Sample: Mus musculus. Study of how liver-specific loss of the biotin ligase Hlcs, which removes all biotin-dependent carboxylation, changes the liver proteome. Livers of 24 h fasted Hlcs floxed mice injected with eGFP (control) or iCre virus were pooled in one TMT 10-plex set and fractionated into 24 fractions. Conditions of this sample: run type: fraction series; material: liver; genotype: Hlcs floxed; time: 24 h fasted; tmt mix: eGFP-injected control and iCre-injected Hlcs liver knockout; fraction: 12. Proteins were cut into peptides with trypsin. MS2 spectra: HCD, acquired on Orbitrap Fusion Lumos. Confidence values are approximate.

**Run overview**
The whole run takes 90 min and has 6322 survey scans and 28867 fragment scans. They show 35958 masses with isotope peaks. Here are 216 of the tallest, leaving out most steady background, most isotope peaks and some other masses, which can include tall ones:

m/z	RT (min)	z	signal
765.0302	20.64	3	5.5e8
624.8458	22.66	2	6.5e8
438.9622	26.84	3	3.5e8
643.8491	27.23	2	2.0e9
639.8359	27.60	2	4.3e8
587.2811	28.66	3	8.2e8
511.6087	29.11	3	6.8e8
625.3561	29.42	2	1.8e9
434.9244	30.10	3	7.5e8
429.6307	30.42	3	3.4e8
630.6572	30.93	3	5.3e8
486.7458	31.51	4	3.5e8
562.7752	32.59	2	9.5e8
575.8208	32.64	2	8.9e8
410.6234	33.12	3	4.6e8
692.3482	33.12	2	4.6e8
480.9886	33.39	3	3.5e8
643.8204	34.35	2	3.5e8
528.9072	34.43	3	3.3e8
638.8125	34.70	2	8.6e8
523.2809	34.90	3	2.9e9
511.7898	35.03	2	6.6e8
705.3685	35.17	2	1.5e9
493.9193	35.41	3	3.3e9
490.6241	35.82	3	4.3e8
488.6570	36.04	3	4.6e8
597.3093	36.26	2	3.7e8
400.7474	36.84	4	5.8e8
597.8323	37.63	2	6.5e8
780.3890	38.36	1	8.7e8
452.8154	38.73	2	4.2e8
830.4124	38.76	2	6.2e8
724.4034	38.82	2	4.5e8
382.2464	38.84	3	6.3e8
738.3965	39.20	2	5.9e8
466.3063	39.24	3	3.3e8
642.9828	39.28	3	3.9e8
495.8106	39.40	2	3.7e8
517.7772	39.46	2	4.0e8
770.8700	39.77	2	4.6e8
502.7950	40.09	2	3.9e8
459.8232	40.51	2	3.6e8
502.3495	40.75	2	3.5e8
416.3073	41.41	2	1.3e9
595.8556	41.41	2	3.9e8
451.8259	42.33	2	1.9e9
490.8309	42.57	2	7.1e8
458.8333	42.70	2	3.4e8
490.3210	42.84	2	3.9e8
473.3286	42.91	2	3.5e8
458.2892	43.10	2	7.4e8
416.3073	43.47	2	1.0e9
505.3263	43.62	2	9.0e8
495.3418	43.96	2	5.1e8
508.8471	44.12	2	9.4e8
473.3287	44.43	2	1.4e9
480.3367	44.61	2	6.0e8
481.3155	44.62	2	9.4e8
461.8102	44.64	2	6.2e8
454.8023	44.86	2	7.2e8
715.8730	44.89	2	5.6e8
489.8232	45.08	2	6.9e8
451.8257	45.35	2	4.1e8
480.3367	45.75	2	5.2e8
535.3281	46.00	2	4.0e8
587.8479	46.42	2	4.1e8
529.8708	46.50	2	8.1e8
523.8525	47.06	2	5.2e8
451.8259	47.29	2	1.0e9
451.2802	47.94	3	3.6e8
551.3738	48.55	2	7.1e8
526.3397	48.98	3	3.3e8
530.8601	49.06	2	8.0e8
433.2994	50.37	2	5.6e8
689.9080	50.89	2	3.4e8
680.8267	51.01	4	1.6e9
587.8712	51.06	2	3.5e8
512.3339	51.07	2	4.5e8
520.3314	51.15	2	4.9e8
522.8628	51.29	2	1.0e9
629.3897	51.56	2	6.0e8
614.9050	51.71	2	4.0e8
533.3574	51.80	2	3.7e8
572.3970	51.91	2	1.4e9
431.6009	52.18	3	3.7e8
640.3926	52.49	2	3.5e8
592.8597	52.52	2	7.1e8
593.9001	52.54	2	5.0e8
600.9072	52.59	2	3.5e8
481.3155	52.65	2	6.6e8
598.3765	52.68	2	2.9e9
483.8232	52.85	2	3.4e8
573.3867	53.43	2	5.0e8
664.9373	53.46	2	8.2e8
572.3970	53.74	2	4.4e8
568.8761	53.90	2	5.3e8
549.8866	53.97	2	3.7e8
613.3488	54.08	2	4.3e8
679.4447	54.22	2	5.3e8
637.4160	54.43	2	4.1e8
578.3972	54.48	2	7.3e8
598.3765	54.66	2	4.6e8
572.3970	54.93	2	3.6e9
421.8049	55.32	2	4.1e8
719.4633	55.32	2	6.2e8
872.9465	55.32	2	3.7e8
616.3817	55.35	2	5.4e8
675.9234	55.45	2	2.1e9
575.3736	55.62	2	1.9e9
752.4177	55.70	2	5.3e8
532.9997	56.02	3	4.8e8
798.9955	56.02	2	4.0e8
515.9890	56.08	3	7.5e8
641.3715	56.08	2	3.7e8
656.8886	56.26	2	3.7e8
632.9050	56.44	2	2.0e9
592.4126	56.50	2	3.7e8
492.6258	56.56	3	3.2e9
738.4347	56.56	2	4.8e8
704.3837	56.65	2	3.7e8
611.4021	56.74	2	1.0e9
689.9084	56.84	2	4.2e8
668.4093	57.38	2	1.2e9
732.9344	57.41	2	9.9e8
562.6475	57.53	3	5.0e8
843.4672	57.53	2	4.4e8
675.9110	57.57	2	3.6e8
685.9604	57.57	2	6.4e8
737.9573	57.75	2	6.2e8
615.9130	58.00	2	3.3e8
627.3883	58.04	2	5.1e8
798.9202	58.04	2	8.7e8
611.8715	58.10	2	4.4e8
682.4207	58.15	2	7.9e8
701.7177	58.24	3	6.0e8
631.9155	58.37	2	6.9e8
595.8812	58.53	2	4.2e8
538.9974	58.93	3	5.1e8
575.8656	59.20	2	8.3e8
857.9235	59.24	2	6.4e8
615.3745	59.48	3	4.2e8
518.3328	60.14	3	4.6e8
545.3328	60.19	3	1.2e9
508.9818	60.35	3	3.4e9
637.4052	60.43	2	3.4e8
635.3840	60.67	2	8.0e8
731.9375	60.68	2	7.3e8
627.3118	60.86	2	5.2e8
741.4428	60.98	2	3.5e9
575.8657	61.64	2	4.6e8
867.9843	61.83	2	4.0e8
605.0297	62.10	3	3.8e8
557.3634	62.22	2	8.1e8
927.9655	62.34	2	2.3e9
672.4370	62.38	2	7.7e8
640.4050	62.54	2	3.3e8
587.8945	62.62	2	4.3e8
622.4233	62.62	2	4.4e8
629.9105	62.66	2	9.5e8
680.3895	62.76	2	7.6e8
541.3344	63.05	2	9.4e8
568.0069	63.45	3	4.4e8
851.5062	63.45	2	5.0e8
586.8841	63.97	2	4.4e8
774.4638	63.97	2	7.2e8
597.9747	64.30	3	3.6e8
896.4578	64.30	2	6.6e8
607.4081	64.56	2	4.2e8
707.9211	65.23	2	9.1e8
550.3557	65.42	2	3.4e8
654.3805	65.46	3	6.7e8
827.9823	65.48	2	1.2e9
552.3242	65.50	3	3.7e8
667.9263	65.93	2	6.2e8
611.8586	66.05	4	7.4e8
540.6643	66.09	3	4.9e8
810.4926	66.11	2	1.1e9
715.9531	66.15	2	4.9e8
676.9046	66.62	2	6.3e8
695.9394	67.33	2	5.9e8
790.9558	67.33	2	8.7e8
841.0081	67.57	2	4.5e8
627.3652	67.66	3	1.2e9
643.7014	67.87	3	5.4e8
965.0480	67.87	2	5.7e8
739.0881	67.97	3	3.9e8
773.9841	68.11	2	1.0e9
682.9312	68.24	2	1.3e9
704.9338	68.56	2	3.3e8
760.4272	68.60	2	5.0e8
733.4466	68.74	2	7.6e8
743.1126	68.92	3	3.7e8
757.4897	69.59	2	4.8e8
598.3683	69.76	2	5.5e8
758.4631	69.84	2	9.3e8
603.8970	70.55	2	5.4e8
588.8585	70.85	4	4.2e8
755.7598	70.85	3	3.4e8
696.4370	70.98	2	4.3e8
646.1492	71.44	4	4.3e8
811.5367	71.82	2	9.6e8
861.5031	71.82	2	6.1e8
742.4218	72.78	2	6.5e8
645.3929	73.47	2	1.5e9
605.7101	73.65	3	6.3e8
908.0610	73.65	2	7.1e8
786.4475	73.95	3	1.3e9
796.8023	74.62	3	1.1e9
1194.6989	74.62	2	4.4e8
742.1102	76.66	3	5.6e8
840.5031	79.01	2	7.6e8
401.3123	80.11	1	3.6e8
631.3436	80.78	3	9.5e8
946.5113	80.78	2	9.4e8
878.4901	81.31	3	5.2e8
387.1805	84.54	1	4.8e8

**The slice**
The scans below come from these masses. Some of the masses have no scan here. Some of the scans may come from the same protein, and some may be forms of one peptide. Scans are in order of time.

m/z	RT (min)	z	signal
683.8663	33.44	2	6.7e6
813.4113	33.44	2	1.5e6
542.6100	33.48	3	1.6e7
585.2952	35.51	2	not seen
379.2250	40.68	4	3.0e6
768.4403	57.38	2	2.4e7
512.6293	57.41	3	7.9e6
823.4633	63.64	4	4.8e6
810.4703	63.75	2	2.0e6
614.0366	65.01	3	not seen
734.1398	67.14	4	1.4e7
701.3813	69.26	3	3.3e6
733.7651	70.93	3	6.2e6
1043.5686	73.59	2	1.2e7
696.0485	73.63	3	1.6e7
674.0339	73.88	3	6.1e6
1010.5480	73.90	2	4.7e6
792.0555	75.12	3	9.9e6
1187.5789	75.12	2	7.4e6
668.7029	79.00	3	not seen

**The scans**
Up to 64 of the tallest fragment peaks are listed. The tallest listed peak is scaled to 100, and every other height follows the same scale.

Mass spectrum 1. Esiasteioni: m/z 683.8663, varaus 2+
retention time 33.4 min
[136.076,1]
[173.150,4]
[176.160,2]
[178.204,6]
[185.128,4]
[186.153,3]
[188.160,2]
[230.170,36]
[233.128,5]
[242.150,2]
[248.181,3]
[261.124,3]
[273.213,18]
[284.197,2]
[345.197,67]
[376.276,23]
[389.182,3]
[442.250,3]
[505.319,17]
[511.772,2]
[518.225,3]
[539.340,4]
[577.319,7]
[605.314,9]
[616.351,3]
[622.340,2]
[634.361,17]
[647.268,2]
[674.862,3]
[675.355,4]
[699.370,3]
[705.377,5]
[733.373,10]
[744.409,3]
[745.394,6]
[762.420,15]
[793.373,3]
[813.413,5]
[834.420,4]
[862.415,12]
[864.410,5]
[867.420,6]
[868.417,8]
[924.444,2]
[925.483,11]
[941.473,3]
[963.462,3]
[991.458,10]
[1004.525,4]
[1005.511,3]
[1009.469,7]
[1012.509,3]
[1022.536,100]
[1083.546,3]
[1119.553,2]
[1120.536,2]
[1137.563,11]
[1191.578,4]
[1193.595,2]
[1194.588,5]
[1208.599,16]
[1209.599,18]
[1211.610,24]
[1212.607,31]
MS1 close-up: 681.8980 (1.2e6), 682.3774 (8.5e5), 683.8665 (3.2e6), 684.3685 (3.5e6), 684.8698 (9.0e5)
Putative peptide: (tmt)-DPYQEEK(tmt)
Assignment confidence: 99%
From: Lysosomal acid phosphatase (Acp2, P24638)
Explained peaks: 376.276 (y1), 505.319 (y2), 634.361 (y3), 762.420 (y4), 925.483 (y5), 1022.536 (y6), 511.772 (y6++), 345.197 (b1), 442.250 (b2), 605.314 (b3), 733.373 (b4), 862.415 (b5), 991.458 (b6), 616.351 (y3-H2O), 744.409 (y4-H2O), 745.394 (y4-NH3), 1004.525 (y6-H2O), 1005.511 (y6-NH3), 577.319 (a3), 705.377 (a4), 834.420 (a5), 963.462 (a6), 674.862 (precursor-H2O++), 675.355 (precursor-NH3++), 233.128 (int. PY-CO), 261.124 (int. PY), 389.182 (int. PYQ), 518.225 (int. PYQE), 647.268 (int. PYQEE), 136.076 (Imm-Y), 230.170 (intact tag)

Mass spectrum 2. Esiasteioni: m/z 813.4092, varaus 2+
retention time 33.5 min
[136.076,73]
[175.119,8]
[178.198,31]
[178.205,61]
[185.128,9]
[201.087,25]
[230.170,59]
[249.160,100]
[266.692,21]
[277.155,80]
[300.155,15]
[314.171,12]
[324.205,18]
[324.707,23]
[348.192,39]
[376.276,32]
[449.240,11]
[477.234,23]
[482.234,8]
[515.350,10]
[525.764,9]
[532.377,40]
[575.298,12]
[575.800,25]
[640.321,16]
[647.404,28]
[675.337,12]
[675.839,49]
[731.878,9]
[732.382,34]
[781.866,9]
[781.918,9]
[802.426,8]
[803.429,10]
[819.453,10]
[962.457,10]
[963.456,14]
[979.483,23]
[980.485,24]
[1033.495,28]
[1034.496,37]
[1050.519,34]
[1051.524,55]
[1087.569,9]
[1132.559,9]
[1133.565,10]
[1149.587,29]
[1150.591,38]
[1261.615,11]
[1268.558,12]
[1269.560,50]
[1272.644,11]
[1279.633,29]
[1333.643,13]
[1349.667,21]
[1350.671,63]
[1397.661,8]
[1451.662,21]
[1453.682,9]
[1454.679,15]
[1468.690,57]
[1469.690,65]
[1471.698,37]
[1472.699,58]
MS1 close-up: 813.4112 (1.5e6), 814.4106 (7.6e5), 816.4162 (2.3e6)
Putative peptide: YLAEVAC(cam)GDDRK(tmt)
Assignment confidence: 99%
From: 14-3-3 protein theta (Ywhaq, P68254)
Explained peaks: 376.276 (y1), 532.377 (y2), 647.404 (y3), 819.453 (y5), 979.483 (y6), 1050.519 (y7), 525.764 (y7++), 1149.587 (y8), 575.298 (y8++), 1349.667 (y10), 675.337 (y10++), 731.878 (y11++), 277.155 (b2), 348.192 (b3), 477.234 (b4), 515.350 (y2-NH3), 802.426 (y5-NH3), 962.457 (y6-NH3), 1033.495 (y7-NH3), 1132.559 (y8-NH3), 1261.615 (y9-NH3), 249.160 (a2), 449.240 (a4), 300.155 (int. AEV), 314.171 (int. LAE), 136.076 (Imm-Y), 230.170 (intact tag), 980.485 (y6 M+1), 1133.565 (y8-NH3 M+1), 1150.591 (y8 M+1)

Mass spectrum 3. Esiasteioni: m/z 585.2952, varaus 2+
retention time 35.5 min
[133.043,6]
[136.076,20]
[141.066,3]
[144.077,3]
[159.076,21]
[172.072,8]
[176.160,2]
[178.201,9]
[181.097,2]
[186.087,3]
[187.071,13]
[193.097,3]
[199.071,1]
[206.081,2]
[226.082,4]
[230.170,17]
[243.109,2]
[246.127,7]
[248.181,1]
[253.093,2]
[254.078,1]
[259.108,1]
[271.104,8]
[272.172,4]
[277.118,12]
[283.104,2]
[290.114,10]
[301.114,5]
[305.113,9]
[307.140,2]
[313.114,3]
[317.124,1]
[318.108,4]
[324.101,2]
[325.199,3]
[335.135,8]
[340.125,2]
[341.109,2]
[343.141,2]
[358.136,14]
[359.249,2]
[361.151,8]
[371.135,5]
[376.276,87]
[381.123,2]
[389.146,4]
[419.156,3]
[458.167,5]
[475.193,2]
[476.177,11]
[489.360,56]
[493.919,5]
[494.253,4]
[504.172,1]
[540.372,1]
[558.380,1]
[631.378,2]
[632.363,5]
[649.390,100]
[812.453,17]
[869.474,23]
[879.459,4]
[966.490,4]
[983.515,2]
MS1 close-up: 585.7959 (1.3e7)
Putative peptide: DANGYC(cam)IK(tmt)
Assignment confidence: 99%
From: Long-chain fatty acid transport protein 2 (Slc27a2, O35488)
Explained peaks: 376.276 (y1), 489.360 (y2), 649.390 (y3), 812.453 (y4), 869.474 (y5), 983.515 (y6), 187.071 (b2), 301.114 (b3), 358.136 (b4), 359.249 (y1-NH3), 631.378 (y3-H2O), 632.363 (y3-NH3), 966.490 (y6-NH3), 283.104 (b3-H2O), 340.125 (b4-H2O), 341.109 (b4-NH3), 504.172 (b5-NH3), 159.076 (a2), 144.077 (int. NG-CO), 172.072 (int. NG), 186.087 (int. AN), 243.109 (int. ANG), 324.101 (int. YC(cam)), 335.135 (int. NGY), 381.123 (int. GYC(cam)), 133.043 (Imm-C(cam)), 136.076 (Imm-Y), 230.170 (intact tag)

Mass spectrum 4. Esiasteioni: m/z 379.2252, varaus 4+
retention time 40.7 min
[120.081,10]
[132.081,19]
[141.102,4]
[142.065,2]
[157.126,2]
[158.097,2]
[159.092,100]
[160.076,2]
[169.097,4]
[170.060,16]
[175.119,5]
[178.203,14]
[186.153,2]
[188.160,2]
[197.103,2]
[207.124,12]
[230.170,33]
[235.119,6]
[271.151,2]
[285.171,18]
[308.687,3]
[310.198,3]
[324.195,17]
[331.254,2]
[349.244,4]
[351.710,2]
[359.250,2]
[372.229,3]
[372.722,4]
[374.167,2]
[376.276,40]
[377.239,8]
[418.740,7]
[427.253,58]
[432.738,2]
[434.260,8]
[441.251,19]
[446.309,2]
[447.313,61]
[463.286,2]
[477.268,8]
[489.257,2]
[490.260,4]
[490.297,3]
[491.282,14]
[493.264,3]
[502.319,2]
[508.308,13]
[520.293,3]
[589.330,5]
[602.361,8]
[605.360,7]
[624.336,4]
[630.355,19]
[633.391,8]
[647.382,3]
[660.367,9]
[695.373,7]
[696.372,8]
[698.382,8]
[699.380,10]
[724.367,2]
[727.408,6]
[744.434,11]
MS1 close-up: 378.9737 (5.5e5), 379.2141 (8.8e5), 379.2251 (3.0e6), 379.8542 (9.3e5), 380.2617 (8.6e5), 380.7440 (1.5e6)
Putative peptide: (tmt)-FGGRPHWAK(tmt)
Assignment confidence: 99%
From: L-gulonolactone oxidase (Gulo, P58710)
Explained peaks: 376.276 (y1), 447.313 (y2), 633.391 (y3), 377.239 (b1), 434.260 (b2), 491.282 (b3), 647.382 (b4), 324.195 (b4++), 744.434 (b5), 372.722 (b5++), 441.251 (b6++), 359.250 (y1-NH3), 308.687 (y3-NH3++), 630.355 (b4-NH3), 727.408 (b5-NH3), 432.738 (b6-NH3++), 349.244 (a1), 463.286 (a3), 207.124 (int. PH-CO), 235.119 (int. PH), 271.151 (int. GGR), 120.081 (Imm-F), 159.092 (Imm-W), 230.170 (intact tag)

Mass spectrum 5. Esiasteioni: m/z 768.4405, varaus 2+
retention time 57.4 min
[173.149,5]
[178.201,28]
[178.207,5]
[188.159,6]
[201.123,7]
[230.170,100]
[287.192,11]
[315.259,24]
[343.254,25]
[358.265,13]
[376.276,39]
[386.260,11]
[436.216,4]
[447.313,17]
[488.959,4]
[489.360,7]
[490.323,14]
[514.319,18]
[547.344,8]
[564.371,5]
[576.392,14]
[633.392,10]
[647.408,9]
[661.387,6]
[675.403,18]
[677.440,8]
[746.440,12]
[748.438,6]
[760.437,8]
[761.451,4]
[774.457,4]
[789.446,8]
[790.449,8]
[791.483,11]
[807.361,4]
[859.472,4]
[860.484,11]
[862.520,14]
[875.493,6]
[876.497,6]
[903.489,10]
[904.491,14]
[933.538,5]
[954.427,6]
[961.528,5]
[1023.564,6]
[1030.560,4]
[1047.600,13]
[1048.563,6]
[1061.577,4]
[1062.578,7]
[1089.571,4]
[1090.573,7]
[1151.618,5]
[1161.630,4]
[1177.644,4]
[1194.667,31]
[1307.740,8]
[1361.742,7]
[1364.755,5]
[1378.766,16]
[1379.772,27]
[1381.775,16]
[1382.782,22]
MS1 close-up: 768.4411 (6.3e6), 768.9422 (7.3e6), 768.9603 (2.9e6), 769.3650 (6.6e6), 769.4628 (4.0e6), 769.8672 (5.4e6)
Putative peptide: (tmt)-GVQFQNWAK(tmt)
Assignment confidence: 99%
From: L-gulonolactone oxidase (Gulo, P58710)
Explained peaks: 376.276 (y1), 447.313 (y2), 633.392 (y3), 875.493 (y5), 287.192 (b1), 386.260 (b2), 514.319 (b3), 661.387 (b4), 789.446 (b5), 903.489 (b6), 1089.571 (b7), 358.265 (a2), 761.451 (a5), 1061.577 (a7), 230.170 (intact tag), 876.497 (y5 M+1)
Probable co-eluting peptide: (tmt)-IFGQANTSLK(tmt) (2+), giving 489.360 (y2), 490.323 (b2), 547.344 (b3), 576.392 (y3), 675.403 (b4), 677.440 (y4), 746.440 (b5), 791.483 (y5), 860.484 (b6), 862.520 (y6), 961.528 (b7), 1047.600 (y8), 1048.563 (b8), 1194.667 (y9)

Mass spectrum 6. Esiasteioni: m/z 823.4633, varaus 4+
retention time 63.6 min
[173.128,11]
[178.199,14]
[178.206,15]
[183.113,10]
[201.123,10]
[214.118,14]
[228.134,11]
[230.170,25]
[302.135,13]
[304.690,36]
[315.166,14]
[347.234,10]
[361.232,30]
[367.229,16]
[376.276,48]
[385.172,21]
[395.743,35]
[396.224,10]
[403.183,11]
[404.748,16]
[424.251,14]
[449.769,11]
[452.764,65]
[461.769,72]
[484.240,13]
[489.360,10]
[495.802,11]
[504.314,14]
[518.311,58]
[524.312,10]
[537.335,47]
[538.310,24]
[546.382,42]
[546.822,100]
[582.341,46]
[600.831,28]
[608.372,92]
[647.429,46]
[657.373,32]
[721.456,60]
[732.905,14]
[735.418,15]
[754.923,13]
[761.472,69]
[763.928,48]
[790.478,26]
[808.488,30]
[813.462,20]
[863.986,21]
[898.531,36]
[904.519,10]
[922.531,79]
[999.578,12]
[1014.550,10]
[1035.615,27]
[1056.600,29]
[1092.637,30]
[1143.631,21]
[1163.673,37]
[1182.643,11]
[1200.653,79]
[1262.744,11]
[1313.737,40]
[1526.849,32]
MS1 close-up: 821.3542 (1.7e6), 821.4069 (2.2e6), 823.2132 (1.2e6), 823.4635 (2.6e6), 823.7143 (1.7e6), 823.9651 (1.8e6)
Putative peptide: (tmt)-HGLALSNLGAVSDVTVGGVIGSGTHNTGIK(tmt) via the M+1 peak
Assignment confidence: 99%
From: L-gulonolactone oxidase (Gulo, P58710)
Explained peaks: 376.276 (y1), 489.360 (y2), 546.382 (y3), 647.429 (y4), 761.472 (y5), 898.531 (y6), 449.769 (y6++), 999.578 (y7), 1056.600 (y8), 1143.631 (y9), 1200.653 (y10), 600.831 (y10++), 1313.737 (y11), 657.373 (y11++), 735.418 (y13++), 1526.849 (y14), 763.928 (y14++), 813.462 (y15++), 863.986 (y16++), 1014.550 (y19++), 367.229 (b1), 424.251 (b2), 537.335 (b3), 608.372 (b4), 304.690 (b4++), 721.456 (b5), 361.232 (b5++), 808.488 (b6), 404.748 (b6++), 922.531 (b7), 461.769 (b7++), 1035.615 (b8), 518.311 (b8++), 1092.637 (b9), 546.822 (b9++), 1163.673 (b10), 582.341 (b10++), 1262.744 (b11), 732.905 (b13++), 1182.643 (y10-H2O), 754.923 (y14-H2O++), 790.478 (b6-H2O), 395.743 (b6-H2O++), 904.519 (b7-H2O), 452.764 (b7-H2O++), 538.310 (b9-NH3++), 173.128 (int. LS-CO), 183.113 (int. LS-H2O), 201.123 (int. LS), 214.118 (int. VGG), 228.134 (int. NL), 302.135 (int. VSD), 315.166 (int. LSN), 403.183 (int. SDVT), 230.170 (intact tag)

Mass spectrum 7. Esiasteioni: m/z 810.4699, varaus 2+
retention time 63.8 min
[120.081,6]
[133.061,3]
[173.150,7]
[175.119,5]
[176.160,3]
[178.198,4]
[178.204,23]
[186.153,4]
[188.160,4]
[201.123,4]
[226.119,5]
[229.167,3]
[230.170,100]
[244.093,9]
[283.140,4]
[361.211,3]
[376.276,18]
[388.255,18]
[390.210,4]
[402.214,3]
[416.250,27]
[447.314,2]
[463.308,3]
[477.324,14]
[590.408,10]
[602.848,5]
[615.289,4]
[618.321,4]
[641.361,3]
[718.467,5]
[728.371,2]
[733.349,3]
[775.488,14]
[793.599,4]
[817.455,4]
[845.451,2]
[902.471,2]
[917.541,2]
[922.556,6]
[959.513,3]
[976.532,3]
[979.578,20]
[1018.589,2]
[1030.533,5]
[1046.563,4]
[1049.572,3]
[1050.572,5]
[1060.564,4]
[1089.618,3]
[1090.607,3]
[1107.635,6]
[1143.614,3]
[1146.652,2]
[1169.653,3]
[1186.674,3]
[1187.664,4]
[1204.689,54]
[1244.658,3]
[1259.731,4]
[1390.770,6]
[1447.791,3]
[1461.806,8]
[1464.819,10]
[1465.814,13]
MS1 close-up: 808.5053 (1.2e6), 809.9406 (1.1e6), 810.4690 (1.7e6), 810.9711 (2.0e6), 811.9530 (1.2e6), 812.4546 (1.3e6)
Putative peptide: (tmt)-WPQGFGQLTK(tmt)
Assignment confidence: 99%
From: Lysosomal acid phosphatase (Acp2, P24638)
Explained peaks: 376.276 (y1), 477.324 (y2), 590.408 (y3), 718.467 (y4), 775.488 (y5), 922.556 (y6), 979.578 (y7), 1107.635 (y8), 1204.689 (y9), 602.848 (y9++), 416.250 (b1), 641.361 (b3), 845.451 (b5), 902.471 (b6), 1030.533 (b7), 1143.614 (b8), 1244.658 (b9), 1089.618 (y8-H2O), 1090.607 (y8-NH3), 1186.674 (y9-H2O), 1187.664 (y9-NH3), 817.455 (a5), 226.119 (int. PQ), 283.140 (int. PQG), 615.289 (int. PQGFGQ), 120.081 (Imm-F), 230.170 (intact tag)

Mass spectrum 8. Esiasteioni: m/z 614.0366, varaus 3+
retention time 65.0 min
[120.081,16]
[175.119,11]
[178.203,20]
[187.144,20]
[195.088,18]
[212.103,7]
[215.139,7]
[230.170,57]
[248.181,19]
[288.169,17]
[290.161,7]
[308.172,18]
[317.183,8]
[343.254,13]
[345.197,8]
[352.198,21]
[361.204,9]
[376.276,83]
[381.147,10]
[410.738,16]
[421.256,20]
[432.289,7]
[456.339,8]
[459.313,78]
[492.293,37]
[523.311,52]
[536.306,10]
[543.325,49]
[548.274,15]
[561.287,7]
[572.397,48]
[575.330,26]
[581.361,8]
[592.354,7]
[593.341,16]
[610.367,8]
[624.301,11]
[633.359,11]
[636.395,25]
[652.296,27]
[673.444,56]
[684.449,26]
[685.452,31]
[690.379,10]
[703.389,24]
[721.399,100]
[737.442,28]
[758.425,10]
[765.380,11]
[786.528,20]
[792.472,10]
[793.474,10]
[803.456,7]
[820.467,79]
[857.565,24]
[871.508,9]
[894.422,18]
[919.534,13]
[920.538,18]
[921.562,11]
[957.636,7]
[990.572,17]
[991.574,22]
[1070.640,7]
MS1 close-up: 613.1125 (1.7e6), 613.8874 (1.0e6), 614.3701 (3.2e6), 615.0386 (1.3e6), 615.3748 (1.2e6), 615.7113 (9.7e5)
Putative peptide: HGILATQVVALTLM(ox)K(tmt)
Assignment confidence: 99%
From: L-gulonolactone oxidase (Gulo, P58710)
Explained peaks: 376.276 (y1), 523.311 (y2), 636.395 (y3), 737.442 (y4), 921.562 (y6), 195.088 (b2), 308.172 (b3), 421.256 (b4), 492.293 (b5), 593.341 (b6), 721.399 (b7), 361.204 (b7++), 820.467 (b8), 410.738 (b8++), 919.534 (b9), 990.572 (b10), 459.313 (y2-CH4SO), 572.397 (y3-CH4SO), 673.444 (y4-CH4SO), 786.528 (y5-CH4SO), 857.565 (y6-CH4SO), 290.161 (b3-H2O), 575.330 (b6-H2O), 288.169 (b6-H2O++), 703.389 (b7-H2O), 352.198 (b7-H2O++), 543.325 (b11-H2O++), 792.472 (a8), 187.144 (int. LT-CO), 215.139 (int. LT), 230.170 (intact tag), 793.474 (a8 M+1)

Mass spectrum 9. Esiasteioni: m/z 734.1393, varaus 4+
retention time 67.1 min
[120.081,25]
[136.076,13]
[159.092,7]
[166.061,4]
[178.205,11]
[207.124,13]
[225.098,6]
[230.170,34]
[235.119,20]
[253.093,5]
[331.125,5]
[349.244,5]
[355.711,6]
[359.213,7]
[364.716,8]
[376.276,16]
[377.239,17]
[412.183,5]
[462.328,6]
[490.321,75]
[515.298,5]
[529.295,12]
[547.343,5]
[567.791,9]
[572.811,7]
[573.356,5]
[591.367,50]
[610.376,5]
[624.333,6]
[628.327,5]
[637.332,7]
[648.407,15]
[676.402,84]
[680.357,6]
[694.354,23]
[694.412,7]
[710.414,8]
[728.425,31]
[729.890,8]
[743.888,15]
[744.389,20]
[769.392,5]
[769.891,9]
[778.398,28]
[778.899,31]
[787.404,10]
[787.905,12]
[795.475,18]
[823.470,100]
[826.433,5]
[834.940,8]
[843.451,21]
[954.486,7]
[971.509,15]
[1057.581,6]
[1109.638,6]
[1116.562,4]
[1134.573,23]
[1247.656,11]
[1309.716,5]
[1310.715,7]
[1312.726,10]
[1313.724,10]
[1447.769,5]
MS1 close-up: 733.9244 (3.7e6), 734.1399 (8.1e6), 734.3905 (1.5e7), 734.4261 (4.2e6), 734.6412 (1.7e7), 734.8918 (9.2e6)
Putative peptide: (tmt)-FLWFPHSENVSIIYQDHTNK(tmt)
Assignment confidence: 99%
From: L-gulonolactone oxidase (Gulo, P58710)
Explained peaks: 376.276 (y1), 591.367 (y3), 728.425 (y4), 364.716 (y4++), 843.451 (y5), 971.509 (y6), 1134.573 (y7), 567.791 (y7++), 1247.656 (y8), 624.333 (y8++), 1447.769 (y10), 377.239 (b1), 490.321 (b2), 676.402 (b3), 823.470 (b4), 1057.581 (b6), 529.295 (b6++), 572.811 (b7++), 637.332 (b8++), 694.354 (b9++), 743.888 (b10++), 787.404 (b11++), 573.356 (y3-H2O), 710.414 (y4-H2O), 355.711 (y4-H2O++), 826.433 (y5-NH3), 954.486 (y6-NH3), 1116.562 (y7-H2O), 628.327 (b8-H2O++), 778.398 (b11-H2O++), 834.940 (b12-H2O++), 349.244 (a1), 462.328 (a2), 648.407 (a3), 795.475 (a4), 729.890 (precursor-NH3++++), 207.124 (int. PH-CO), 225.098 (int. HS), 235.119 (int. PH), 253.093 (int. DH), 331.125 (int. SEN), 120.081 (Imm-F), 136.076 (Imm-Y), 159.092 (Imm-W), 230.170 (intact tag), 744.389 (b10++ M+1), 778.899 (b11-H2O++ M+1), 787.905 (b11++ M+1)

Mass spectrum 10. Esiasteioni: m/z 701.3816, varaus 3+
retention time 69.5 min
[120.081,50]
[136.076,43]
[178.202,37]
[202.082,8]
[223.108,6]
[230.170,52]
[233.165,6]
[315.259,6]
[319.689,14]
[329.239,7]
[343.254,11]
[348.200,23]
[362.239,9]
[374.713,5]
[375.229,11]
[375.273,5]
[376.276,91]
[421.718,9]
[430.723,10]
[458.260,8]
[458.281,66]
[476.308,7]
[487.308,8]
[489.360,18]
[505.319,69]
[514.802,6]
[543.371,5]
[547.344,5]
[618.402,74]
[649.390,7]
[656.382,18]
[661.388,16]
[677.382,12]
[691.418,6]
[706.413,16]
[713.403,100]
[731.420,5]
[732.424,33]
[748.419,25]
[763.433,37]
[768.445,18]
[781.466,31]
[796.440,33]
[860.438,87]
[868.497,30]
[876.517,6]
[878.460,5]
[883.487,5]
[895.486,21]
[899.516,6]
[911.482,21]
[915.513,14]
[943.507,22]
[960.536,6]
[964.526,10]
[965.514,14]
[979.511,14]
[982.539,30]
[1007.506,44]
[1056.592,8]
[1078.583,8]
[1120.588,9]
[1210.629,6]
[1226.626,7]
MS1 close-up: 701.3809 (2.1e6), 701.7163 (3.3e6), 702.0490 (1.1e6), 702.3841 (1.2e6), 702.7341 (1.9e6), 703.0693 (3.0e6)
Putative peptide: (tmt)-LDPTGM(ox)FLNSYLEK(tmt)
Assignment confidence: 99%
From: L-gulonolactone oxidase (Gulo, P58710)
Explained peaks: 376.276 (y1), 505.319 (y2), 618.402 (y3), 781.466 (y4), 868.497 (y5), 982.539 (y6), 343.254 (b1), 458.281 (b2), 656.382 (b4), 713.403 (b5), 860.438 (b6), 1007.506 (b7), 1120.588 (b8), 487.308 (y2-H2O), 964.526 (y6-H2O), 965.514 (y6-NH3), 796.440 (b6-CH4SO), 943.507 (b7-CH4SO), 1056.592 (b8-CH4SO), 315.259 (a1), 979.511 (a7), 202.082 (int. NS), 120.081 (Imm-F), 136.076 (Imm-Y), 230.170 (intact tag)

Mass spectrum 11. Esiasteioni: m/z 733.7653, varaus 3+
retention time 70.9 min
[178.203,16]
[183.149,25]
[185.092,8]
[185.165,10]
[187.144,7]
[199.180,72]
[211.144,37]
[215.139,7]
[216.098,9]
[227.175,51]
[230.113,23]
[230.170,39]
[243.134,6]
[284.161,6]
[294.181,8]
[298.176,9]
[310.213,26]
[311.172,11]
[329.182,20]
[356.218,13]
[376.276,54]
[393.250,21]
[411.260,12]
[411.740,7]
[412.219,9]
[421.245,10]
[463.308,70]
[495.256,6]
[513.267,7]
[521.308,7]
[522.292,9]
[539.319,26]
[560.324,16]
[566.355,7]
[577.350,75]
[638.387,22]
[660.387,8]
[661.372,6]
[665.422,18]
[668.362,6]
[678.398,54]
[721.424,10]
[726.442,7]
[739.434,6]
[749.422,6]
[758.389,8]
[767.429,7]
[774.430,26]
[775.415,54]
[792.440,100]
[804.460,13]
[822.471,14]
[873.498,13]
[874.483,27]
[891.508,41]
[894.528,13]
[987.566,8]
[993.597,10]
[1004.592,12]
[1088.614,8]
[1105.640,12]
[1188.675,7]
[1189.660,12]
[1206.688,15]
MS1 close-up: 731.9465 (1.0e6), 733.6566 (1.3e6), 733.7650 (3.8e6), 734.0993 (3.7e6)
Putative peptide: LLEPLVTQVTTLVNTNSK(tmt)
Assignment confidence: 99%
From: Catenin alpha-1 (Ctnna1, P26231)
Explained peaks: 376.276 (y1), 463.308 (y2), 577.350 (y3), 678.398 (y4), 792.440 (y5), 891.508 (y6), 1004.592 (y7), 1105.640 (y8), 1206.688 (y9), 227.175 (b2), 356.218 (b3), 566.355 (b5), 665.422 (b6), 894.528 (b8), 993.597 (b9), 560.324 (y3-NH3), 660.387 (y4-H2O), 661.372 (y4-NH3), 774.430 (y5-H2O), 775.415 (y5-NH3), 873.498 (y6-H2O), 874.483 (y6-NH3), 987.566 (y7-NH3), 1088.614 (y8-NH3), 1188.675 (y9-H2O), 1189.660 (y9-NH3), 199.180 (a2), 183.149 (int. PL-CO), 187.144 (int. TL-CO), 211.144 (int. PL), 215.139 (int. TL), 216.098 (int. NT), 230.113 (int. TQ), 243.134 (int. LE), 310.213 (int. PLV), 311.172 (int. VTQ-H2O), 329.182 (int. VTQ), 411.260 (int. PLVT), 539.319 (int. PLVTQ), 638.387 (int. PLVTQV), 230.170 (intact tag)

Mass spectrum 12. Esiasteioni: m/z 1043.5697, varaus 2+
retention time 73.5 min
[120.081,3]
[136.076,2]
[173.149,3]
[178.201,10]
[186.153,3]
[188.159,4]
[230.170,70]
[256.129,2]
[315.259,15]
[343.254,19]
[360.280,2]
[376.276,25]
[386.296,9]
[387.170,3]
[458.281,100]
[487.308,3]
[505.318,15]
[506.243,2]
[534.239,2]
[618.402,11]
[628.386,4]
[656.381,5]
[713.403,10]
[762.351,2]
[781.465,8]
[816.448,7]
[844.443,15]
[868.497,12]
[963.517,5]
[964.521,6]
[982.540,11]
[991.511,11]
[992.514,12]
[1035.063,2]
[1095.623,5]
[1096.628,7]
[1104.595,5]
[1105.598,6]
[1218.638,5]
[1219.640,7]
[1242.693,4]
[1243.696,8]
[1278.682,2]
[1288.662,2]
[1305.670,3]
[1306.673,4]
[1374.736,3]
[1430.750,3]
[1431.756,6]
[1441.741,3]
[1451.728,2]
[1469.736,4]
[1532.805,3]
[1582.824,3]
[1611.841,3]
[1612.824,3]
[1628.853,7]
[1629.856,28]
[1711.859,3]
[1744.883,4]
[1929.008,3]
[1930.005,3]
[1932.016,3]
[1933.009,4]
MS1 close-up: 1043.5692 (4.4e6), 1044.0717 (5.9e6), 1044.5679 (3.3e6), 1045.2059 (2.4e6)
Relative to scan 10, this peptide measures about 16.00 Da lighter. The peaks in common include that scan's b4, b5, y1, y2, y3, y4, y5 and y6. Moved by the same mass: that scan's b6 to 844.443, b7 to 991.511, b8 to 1104.595.
Putative peptide: (tmt)-LDPTGMFLNSYLEK(tmt)
Assignment confidence: 99%
From: L-gulonolactone oxidase (Gulo, P58710)
Explained peaks: 376.276 (y1), 505.318 (y2), 618.402 (y3), 781.465 (y4), 868.497 (y5), 982.540 (y6), 1095.623 (y7), 1242.693 (y8), 1430.750 (y10), 1628.853 (y12), 343.254 (b1), 458.281 (b2), 656.381 (b4), 713.403 (b5), 844.443 (b6), 991.511 (b7), 1104.595 (b8), 1218.638 (b9), 1305.670 (b10), 487.308 (y2-H2O), 964.521 (y6-H2O), 1611.841 (y12-NH3), 315.259 (a1), 628.386 (a4), 816.448 (a6), 963.517 (a7), 1035.063 (precursor-NH3++), 256.129 (int. PTG), 387.170 (int. PTGM), 506.243 (int. MFLN), 534.239 (int. PTGMF), 120.081 (Imm-F), 136.076 (Imm-Y), 230.170 (intact tag), 992.514 (b7 M+1), 1105.598 (b8 M+1), 1219.640 (b9 M+1), 1306.673 (b10 M+1)

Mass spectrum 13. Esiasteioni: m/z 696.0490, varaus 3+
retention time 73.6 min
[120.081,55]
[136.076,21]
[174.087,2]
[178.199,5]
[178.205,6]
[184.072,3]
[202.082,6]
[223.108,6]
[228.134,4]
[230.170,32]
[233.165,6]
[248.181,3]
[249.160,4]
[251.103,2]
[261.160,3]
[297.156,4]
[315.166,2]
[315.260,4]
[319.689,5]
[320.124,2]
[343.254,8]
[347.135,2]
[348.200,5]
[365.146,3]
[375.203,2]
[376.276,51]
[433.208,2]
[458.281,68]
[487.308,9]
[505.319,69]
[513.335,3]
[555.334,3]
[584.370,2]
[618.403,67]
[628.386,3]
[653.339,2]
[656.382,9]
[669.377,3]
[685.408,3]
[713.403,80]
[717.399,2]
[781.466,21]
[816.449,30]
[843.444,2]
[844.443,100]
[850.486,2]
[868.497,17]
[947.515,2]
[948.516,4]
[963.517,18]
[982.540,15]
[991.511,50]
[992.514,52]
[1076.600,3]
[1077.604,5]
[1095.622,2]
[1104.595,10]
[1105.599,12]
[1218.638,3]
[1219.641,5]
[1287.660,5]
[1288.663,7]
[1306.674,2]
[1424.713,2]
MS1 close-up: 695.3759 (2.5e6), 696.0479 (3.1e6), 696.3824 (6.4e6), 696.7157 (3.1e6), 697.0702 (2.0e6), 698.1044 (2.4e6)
The same neutral mass as scan 12, at another charge and at about the same time. Shared peaks include scan 12's b9, y1, y2, y3, y4, y5, y6 and y7.
Putative peptide: (tmt)-LDPTGMFLNSYLEK(tmt)
Assignment confidence: 99%
From: L-gulonolactone oxidase (Gulo, P58710)
Explained peaks: 376.276 (y1), 505.319 (y2), 618.403 (y3), 781.466 (y4), 868.497 (y5), 982.540 (y6), 1095.622 (y7), 343.254 (b1), 458.281 (b2), 555.334 (b3), 656.382 (b4), 713.403 (b5), 844.443 (b6), 991.511 (b7), 1104.595 (b8), 1218.638 (b9), 487.308 (y2-H2O), 850.486 (y5-H2O), 1077.604 (y7-H2O), 1287.660 (b10-H2O), 315.260 (a1), 628.386 (a4), 685.408 (a5), 816.449 (a6), 963.517 (a7), 1076.600 (a8), 174.087 (int. NS-CO), 184.072 (int. NS-H2O), 202.082 (int. NS), 223.108 (int. SY-CO), 228.134 (int. LN), 233.165 (int. FL-CO), 251.103 (int. SY), 261.160 (int. FL), 297.156 (int. LNS-H2O), 315.166 (int. LNS), 347.135 (int. NSY-H2O), 365.146 (int. NSY), 375.203 (int. FLN), 120.081 (Imm-F), 136.076 (Imm-Y), 230.170 (intact tag), 992.514 (b7 M+1), 1105.599 (b8 M+1), 1219.641 (b9 M+1), 1288.663 (b10-H2O M+1)

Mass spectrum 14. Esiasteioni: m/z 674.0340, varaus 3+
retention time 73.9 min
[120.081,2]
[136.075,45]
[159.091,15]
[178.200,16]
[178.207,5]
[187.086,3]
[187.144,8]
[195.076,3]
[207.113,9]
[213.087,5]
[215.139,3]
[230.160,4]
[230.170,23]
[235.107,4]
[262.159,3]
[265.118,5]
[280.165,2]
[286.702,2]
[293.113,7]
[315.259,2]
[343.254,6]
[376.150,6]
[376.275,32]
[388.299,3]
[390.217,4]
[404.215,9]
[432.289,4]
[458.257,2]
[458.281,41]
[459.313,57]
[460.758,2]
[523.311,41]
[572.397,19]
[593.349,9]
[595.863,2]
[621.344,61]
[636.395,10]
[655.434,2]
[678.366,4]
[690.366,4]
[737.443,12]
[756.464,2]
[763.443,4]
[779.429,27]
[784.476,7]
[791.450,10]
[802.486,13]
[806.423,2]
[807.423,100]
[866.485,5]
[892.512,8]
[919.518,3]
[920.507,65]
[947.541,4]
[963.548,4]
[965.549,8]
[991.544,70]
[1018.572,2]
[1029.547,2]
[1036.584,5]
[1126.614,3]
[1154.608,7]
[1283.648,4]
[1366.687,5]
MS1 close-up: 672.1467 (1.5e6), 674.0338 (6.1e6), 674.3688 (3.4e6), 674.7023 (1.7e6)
Putative peptide: (tmt)-LDYWLAYETIM(ox)K(tmt)
Assignment confidence: 99%
From: L-gulonolactone oxidase (Gulo, P58710)
Explained peaks: 376.275 (y1), 523.311 (y2), 262.159 (y2++), 636.395 (y3), 737.443 (y4), 866.485 (y5), 1029.547 (y6), 343.254 (b1), 458.281 (b2), 621.344 (b3), 807.423 (b4), 920.507 (b5), 991.544 (b6), 1154.608 (b7), 1283.648 (b8), 459.313 (y2-CH4SO), 230.160 (y2-CH4SO++), 572.397 (y3-CH4SO), 802.486 (y5-CH4SO), 965.549 (y6-CH4SO), 1036.584 (y7-CH4SO), 1366.687 (b9-H2O), 315.259 (a1), 593.349 (a3), 779.429 (a4), 892.512 (a5), 963.548 (a6), 1126.614 (a7), 187.144 (int. TI-CO), 207.113 (int. AY-CO), 215.139 (int. TI), 235.107 (int. AY), 265.118 (int. YE-CO), 293.113 (int. YE), 136.075 (Imm-Y), 159.091 (Imm-W), 230.170 (intact tag)

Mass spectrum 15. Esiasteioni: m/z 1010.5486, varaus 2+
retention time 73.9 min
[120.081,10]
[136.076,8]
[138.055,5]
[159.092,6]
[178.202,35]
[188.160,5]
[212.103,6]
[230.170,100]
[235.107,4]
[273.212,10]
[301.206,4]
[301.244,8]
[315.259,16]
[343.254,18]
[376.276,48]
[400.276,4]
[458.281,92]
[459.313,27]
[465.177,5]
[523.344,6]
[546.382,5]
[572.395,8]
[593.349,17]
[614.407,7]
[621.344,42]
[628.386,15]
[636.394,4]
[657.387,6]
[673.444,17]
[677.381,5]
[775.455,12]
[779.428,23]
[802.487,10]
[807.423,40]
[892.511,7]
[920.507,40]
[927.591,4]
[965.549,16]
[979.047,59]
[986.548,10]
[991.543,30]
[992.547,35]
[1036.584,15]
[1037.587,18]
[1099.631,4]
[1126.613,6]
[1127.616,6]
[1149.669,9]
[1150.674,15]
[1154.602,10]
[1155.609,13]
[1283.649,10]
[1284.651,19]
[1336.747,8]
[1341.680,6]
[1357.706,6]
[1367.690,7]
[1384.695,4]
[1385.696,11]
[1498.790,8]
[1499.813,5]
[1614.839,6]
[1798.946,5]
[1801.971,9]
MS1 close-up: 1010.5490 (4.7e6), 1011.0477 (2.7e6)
The same neutral mass as scan 14, at another charge and at about the same time. Shared peaks include that scan's b3, b4, b5, b6, b7, b8, y1 and y3.
Putative peptide: (tmt)-LDYWLAYETIM(ox)K(tmt)
Assignment confidence: 99%
From: L-gulonolactone oxidase (Gulo, P58710)
Explained peaks: 376.276 (y1), 636.394 (y3), 343.254 (b1), 458.281 (b2), 621.344 (b3), 807.423 (b4), 920.507 (b5), 991.543 (b6), 1154.602 (b7), 1283.649 (b8), 1384.695 (b9), 459.313 (y2-CH4SO), 572.395 (y3-CH4SO), 673.444 (y4-CH4SO), 802.487 (y5-CH4SO), 965.549 (y6-CH4SO), 1036.584 (y7-CH4SO), 1149.669 (y8-CH4SO), 315.259 (a1), 593.349 (a3), 779.428 (a4), 892.511 (a5), 1126.613 (a7), 465.177 (int. DYW), 136.076 (Imm-Y), 159.092 (Imm-W), 230.170 (intact tag), 992.547 (b6 M+1), 1037.587 (y7-CH4SO M+1), 1127.616 (a7 M+1), 1155.609 (b7 M+1)

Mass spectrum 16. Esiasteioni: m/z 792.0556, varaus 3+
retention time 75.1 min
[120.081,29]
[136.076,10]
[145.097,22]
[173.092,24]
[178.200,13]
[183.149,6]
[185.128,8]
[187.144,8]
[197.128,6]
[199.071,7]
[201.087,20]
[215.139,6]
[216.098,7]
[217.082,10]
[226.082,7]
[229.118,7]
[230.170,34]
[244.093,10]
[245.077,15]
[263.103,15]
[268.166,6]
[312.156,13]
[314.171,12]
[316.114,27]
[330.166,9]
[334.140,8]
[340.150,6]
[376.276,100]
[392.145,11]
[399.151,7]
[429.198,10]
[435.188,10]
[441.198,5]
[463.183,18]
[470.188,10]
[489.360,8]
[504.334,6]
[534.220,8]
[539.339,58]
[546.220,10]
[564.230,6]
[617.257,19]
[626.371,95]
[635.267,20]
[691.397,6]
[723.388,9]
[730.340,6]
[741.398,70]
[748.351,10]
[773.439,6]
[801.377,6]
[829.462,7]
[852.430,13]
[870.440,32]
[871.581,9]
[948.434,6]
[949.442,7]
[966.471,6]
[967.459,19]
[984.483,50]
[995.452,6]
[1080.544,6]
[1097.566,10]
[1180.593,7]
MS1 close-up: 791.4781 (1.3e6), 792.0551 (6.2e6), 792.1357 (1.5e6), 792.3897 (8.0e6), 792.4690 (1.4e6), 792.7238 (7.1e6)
Putative peptide: TAFDEAIAELDTLNEDSYK(tmt)
Assignment confidence: 99%
From: 14-3-3 protein theta (Ywhaq, P68254)
Explained peaks: 376.276 (y1), 539.339 (y2), 626.371 (y3), 741.398 (y4), 870.440 (y5), 984.483 (y6), 1097.566 (y7), 173.092 (b2), 435.188 (b4), 564.230 (b5), 635.267 (b6), 748.351 (b7), 948.434 (b9), 723.388 (y4-H2O), 852.430 (y5-H2O), 966.471 (y6-H2O), 967.459 (y6-NH3), 1080.544 (y7-NH3), 546.220 (b5-H2O), 617.257 (b6-H2O), 730.340 (b7-H2O), 801.377 (b8-H2O), 145.097 (a2), 185.128 (int. AI), 187.144 (int. TL-CO), 197.128 (int. TL-H2O), 199.071 (int. DT-H2O), 201.087 (int. EA), 215.139 (int. TL), 216.098 (int. NE-CO), 217.082 (int. DT), 226.082 (int. NE-H2O), 229.118 (int. LD), 244.093 (int. NE), 245.077 (int. DE), 263.103 (int. FD), 312.156 (int. LDT-H2O), 314.171 (int. EAI), 316.114 (int. DEA), 330.166 (int. LDT), 334.140 (int. AFD), 392.145 (int. FDE), 429.198 (int. DEAI), 463.183 (int. AFDE), 120.081 (Imm-F), 136.076 (Imm-Y), 230.170 (intact tag), 949.442 (b9 M+1)

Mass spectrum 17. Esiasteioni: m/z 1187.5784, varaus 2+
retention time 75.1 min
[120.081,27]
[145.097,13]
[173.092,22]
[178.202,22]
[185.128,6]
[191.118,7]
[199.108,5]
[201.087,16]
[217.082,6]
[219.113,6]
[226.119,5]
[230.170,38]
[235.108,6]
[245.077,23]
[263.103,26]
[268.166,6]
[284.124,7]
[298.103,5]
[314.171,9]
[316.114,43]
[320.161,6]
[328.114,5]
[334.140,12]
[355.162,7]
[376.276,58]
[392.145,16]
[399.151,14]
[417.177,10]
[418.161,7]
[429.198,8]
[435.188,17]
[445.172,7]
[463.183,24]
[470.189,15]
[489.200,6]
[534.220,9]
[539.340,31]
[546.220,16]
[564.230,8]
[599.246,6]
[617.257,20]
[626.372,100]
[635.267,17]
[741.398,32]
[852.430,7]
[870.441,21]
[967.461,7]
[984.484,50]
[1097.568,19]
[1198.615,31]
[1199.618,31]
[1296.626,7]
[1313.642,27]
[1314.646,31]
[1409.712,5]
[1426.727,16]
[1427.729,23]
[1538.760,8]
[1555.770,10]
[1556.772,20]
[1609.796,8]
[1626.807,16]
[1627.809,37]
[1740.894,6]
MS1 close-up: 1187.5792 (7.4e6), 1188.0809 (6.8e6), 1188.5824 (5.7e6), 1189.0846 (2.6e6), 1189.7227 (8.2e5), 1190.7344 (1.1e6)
The same neutral mass as scan 16, in a different charge state and at about the same time. Shared peaks include scan 16's b6, y1, y2, y3, y4, y5, y6 and y7.
Putative peptide: TAFDEAIAELDTLNEDSYK(tmt)
Assignment confidence: 99%
From: 14-3-3 protein theta (Ywhaq, P68254)
Explained peaks: 376.276 (y1), 539.340 (y2), 626.372 (y3), 741.398 (y4), 870.441 (y5), 984.484 (y6), 1097.568 (y7), 1198.615 (y8), 1313.642 (y9), 1426.727 (y10), 1555.770 (y11), 1626.807 (y12), 173.092 (b2), 320.161 (b3), 435.188 (b4), 564.230 (b5), 635.267 (b6), 852.430 (y5-H2O), 967.461 (y6-NH3), 1296.626 (y9-NH3), 1409.712 (y10-NH3), 417.177 (b4-H2O), 546.220 (b5-H2O), 617.257 (b6-H2O), 145.097 (a2), 185.128 (int. AI), 191.118 (int. AF-CO), 201.087 (int. EA), 217.082 (int. DT), 219.113 (int. AF), 235.108 (int. FD-CO), 245.077 (int. DE), 263.103 (int. FD), 298.103 (int. DEA-H2O), 314.171 (int. EAI), 316.114 (int. DEA), 334.140 (int. AFD), 392.145 (int. FDE), 429.198 (int. DEAI), 463.183 (int. AFDE), 120.081 (Imm-F), 230.170 (intact tag), 1199.618 (y8 M+1), 1314.646 (y9 M+1), 1427.729 (y10 M+1)

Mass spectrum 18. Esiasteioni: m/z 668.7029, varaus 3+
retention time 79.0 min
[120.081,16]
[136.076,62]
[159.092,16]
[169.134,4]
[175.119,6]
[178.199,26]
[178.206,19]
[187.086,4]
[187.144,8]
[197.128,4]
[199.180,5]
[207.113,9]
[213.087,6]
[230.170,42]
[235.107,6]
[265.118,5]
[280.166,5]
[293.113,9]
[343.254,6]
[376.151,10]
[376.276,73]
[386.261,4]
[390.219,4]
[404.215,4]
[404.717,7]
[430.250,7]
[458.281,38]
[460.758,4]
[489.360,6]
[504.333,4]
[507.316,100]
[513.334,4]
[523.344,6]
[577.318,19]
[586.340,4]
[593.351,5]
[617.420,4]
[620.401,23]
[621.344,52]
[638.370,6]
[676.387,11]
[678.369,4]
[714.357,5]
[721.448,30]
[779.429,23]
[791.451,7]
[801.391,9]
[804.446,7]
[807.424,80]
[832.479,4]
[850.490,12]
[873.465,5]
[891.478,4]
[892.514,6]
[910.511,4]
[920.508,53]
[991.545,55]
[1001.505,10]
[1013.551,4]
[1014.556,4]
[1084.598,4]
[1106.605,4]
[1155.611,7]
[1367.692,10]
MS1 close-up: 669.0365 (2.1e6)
Against scan 14, this peptide measures about 15.99 Da lighter. Recurring here: scan 14's b1, b2, b3, b4, b5, b6 and y1. Shifted by that mass: that scan's y2 to 507.316, y3 to 620.401, y4 to 721.448, y5 to 850.490, y6 to 1013.551.
Putative peptide: (tmt)-LDYWLAYETIMK(tmt)
Assignment confidence: 99%
From: L-gulonolactone oxidase (Gulo, P58710)
Explained peaks: 376.276 (y1), 507.316 (y2), 620.401 (y3), 721.448 (y4), 850.490 (y5), 1013.551 (y6), 1084.598 (y7), 343.254 (b1), 458.281 (b2), 621.344 (b3), 807.424 (b4), 920.508 (b5), 991.545 (b6), 832.479 (y5-H2O), 593.351 (a3), 779.429 (a4), 892.514 (a5), 207.113 (int. AY-CO), 235.107 (int. AY), 265.118 (int. YE-CO), 293.113 (int. YE), 136.076 (Imm-Y), 159.092 (Imm-W), 230.170 (intact tag), 1014.556 (y6 M+1)

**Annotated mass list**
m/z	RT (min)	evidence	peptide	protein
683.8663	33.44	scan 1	(tmt)-DPYQEEK(tmt)	Acp2
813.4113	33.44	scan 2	YLAEVAC(cam)GDDRK(tmt)	Ywhaq
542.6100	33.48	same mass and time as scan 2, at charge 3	YLAEVAC(cam)GDDRK(tmt)	Ywhaq
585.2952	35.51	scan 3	DANGYC(cam)IK(tmt)	Slc27a2
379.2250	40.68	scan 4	(tmt)-FGGRPHWAK(tmt)	Gulo
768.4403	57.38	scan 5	(tmt)-GVQFQNWAK(tmt)	Gulo
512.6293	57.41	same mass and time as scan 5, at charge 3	(tmt)-GVQFQNWAK(tmt)	Gulo
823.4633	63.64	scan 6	(tmt)-HGLALSNLGAVSDVTVGGVIGSGTHNTGIK(tmt) via the M+1 peak	Gulo
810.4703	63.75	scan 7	(tmt)-WPQGFGQLTK(tmt)	Acp2
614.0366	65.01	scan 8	HGILATQVVALTLM(ox)K(tmt)	Gulo
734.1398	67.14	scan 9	(tmt)-FLWFPHSENVSIIYQDHTNK(tmt)	Gulo
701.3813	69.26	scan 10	(tmt)-LDPTGM(ox)FLNSYLEK(tmt)	Gulo
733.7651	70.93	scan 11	LLEPLVTQVTTLVNTNSK(tmt)	Ctnna1
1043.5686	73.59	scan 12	(tmt)-LDPTGMFLNSYLEK(tmt)	Gulo
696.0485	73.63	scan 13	(tmt)-LDPTGMFLNSYLEK(tmt)	Gulo
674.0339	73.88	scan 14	(tmt)-LDYWLAYETIM(ox)K(tmt)	Gulo
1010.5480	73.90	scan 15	(tmt)-LDYWLAYETIM(ox)K(tmt)	Gulo
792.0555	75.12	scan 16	TAFDEAIAELDTLNEDSYK(tmt)	Ywhaq
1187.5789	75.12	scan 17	TAFDEAIAELDTLNEDSYK(tmt)	Ywhaq
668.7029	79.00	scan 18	(tmt)-LDYWLAYETIMK(tmt)	Gulo

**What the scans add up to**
- Scans 1 and 7: 2 peptides of Lysosomal acid phosphatase (Acp2, P24638). These scans cover residues 54-70 of its 423 residues.
- Scans 2, 16 and 17: 2 peptides of 14-3-3 protein theta (Ywhaq, P68254). These scans cover residues 128-139 and 194-212 of its 245 residues.
- Scans 4, 5, 6, 8, 9, 10, 12, 13, 14, 15 and 18: 7 peptides of L-gulonolactone oxidase (Gulo, P58710). These scans cover residues 7-15, 103-147, 218-237, 377-388, 390-398 and 424-437 of its 440 residues.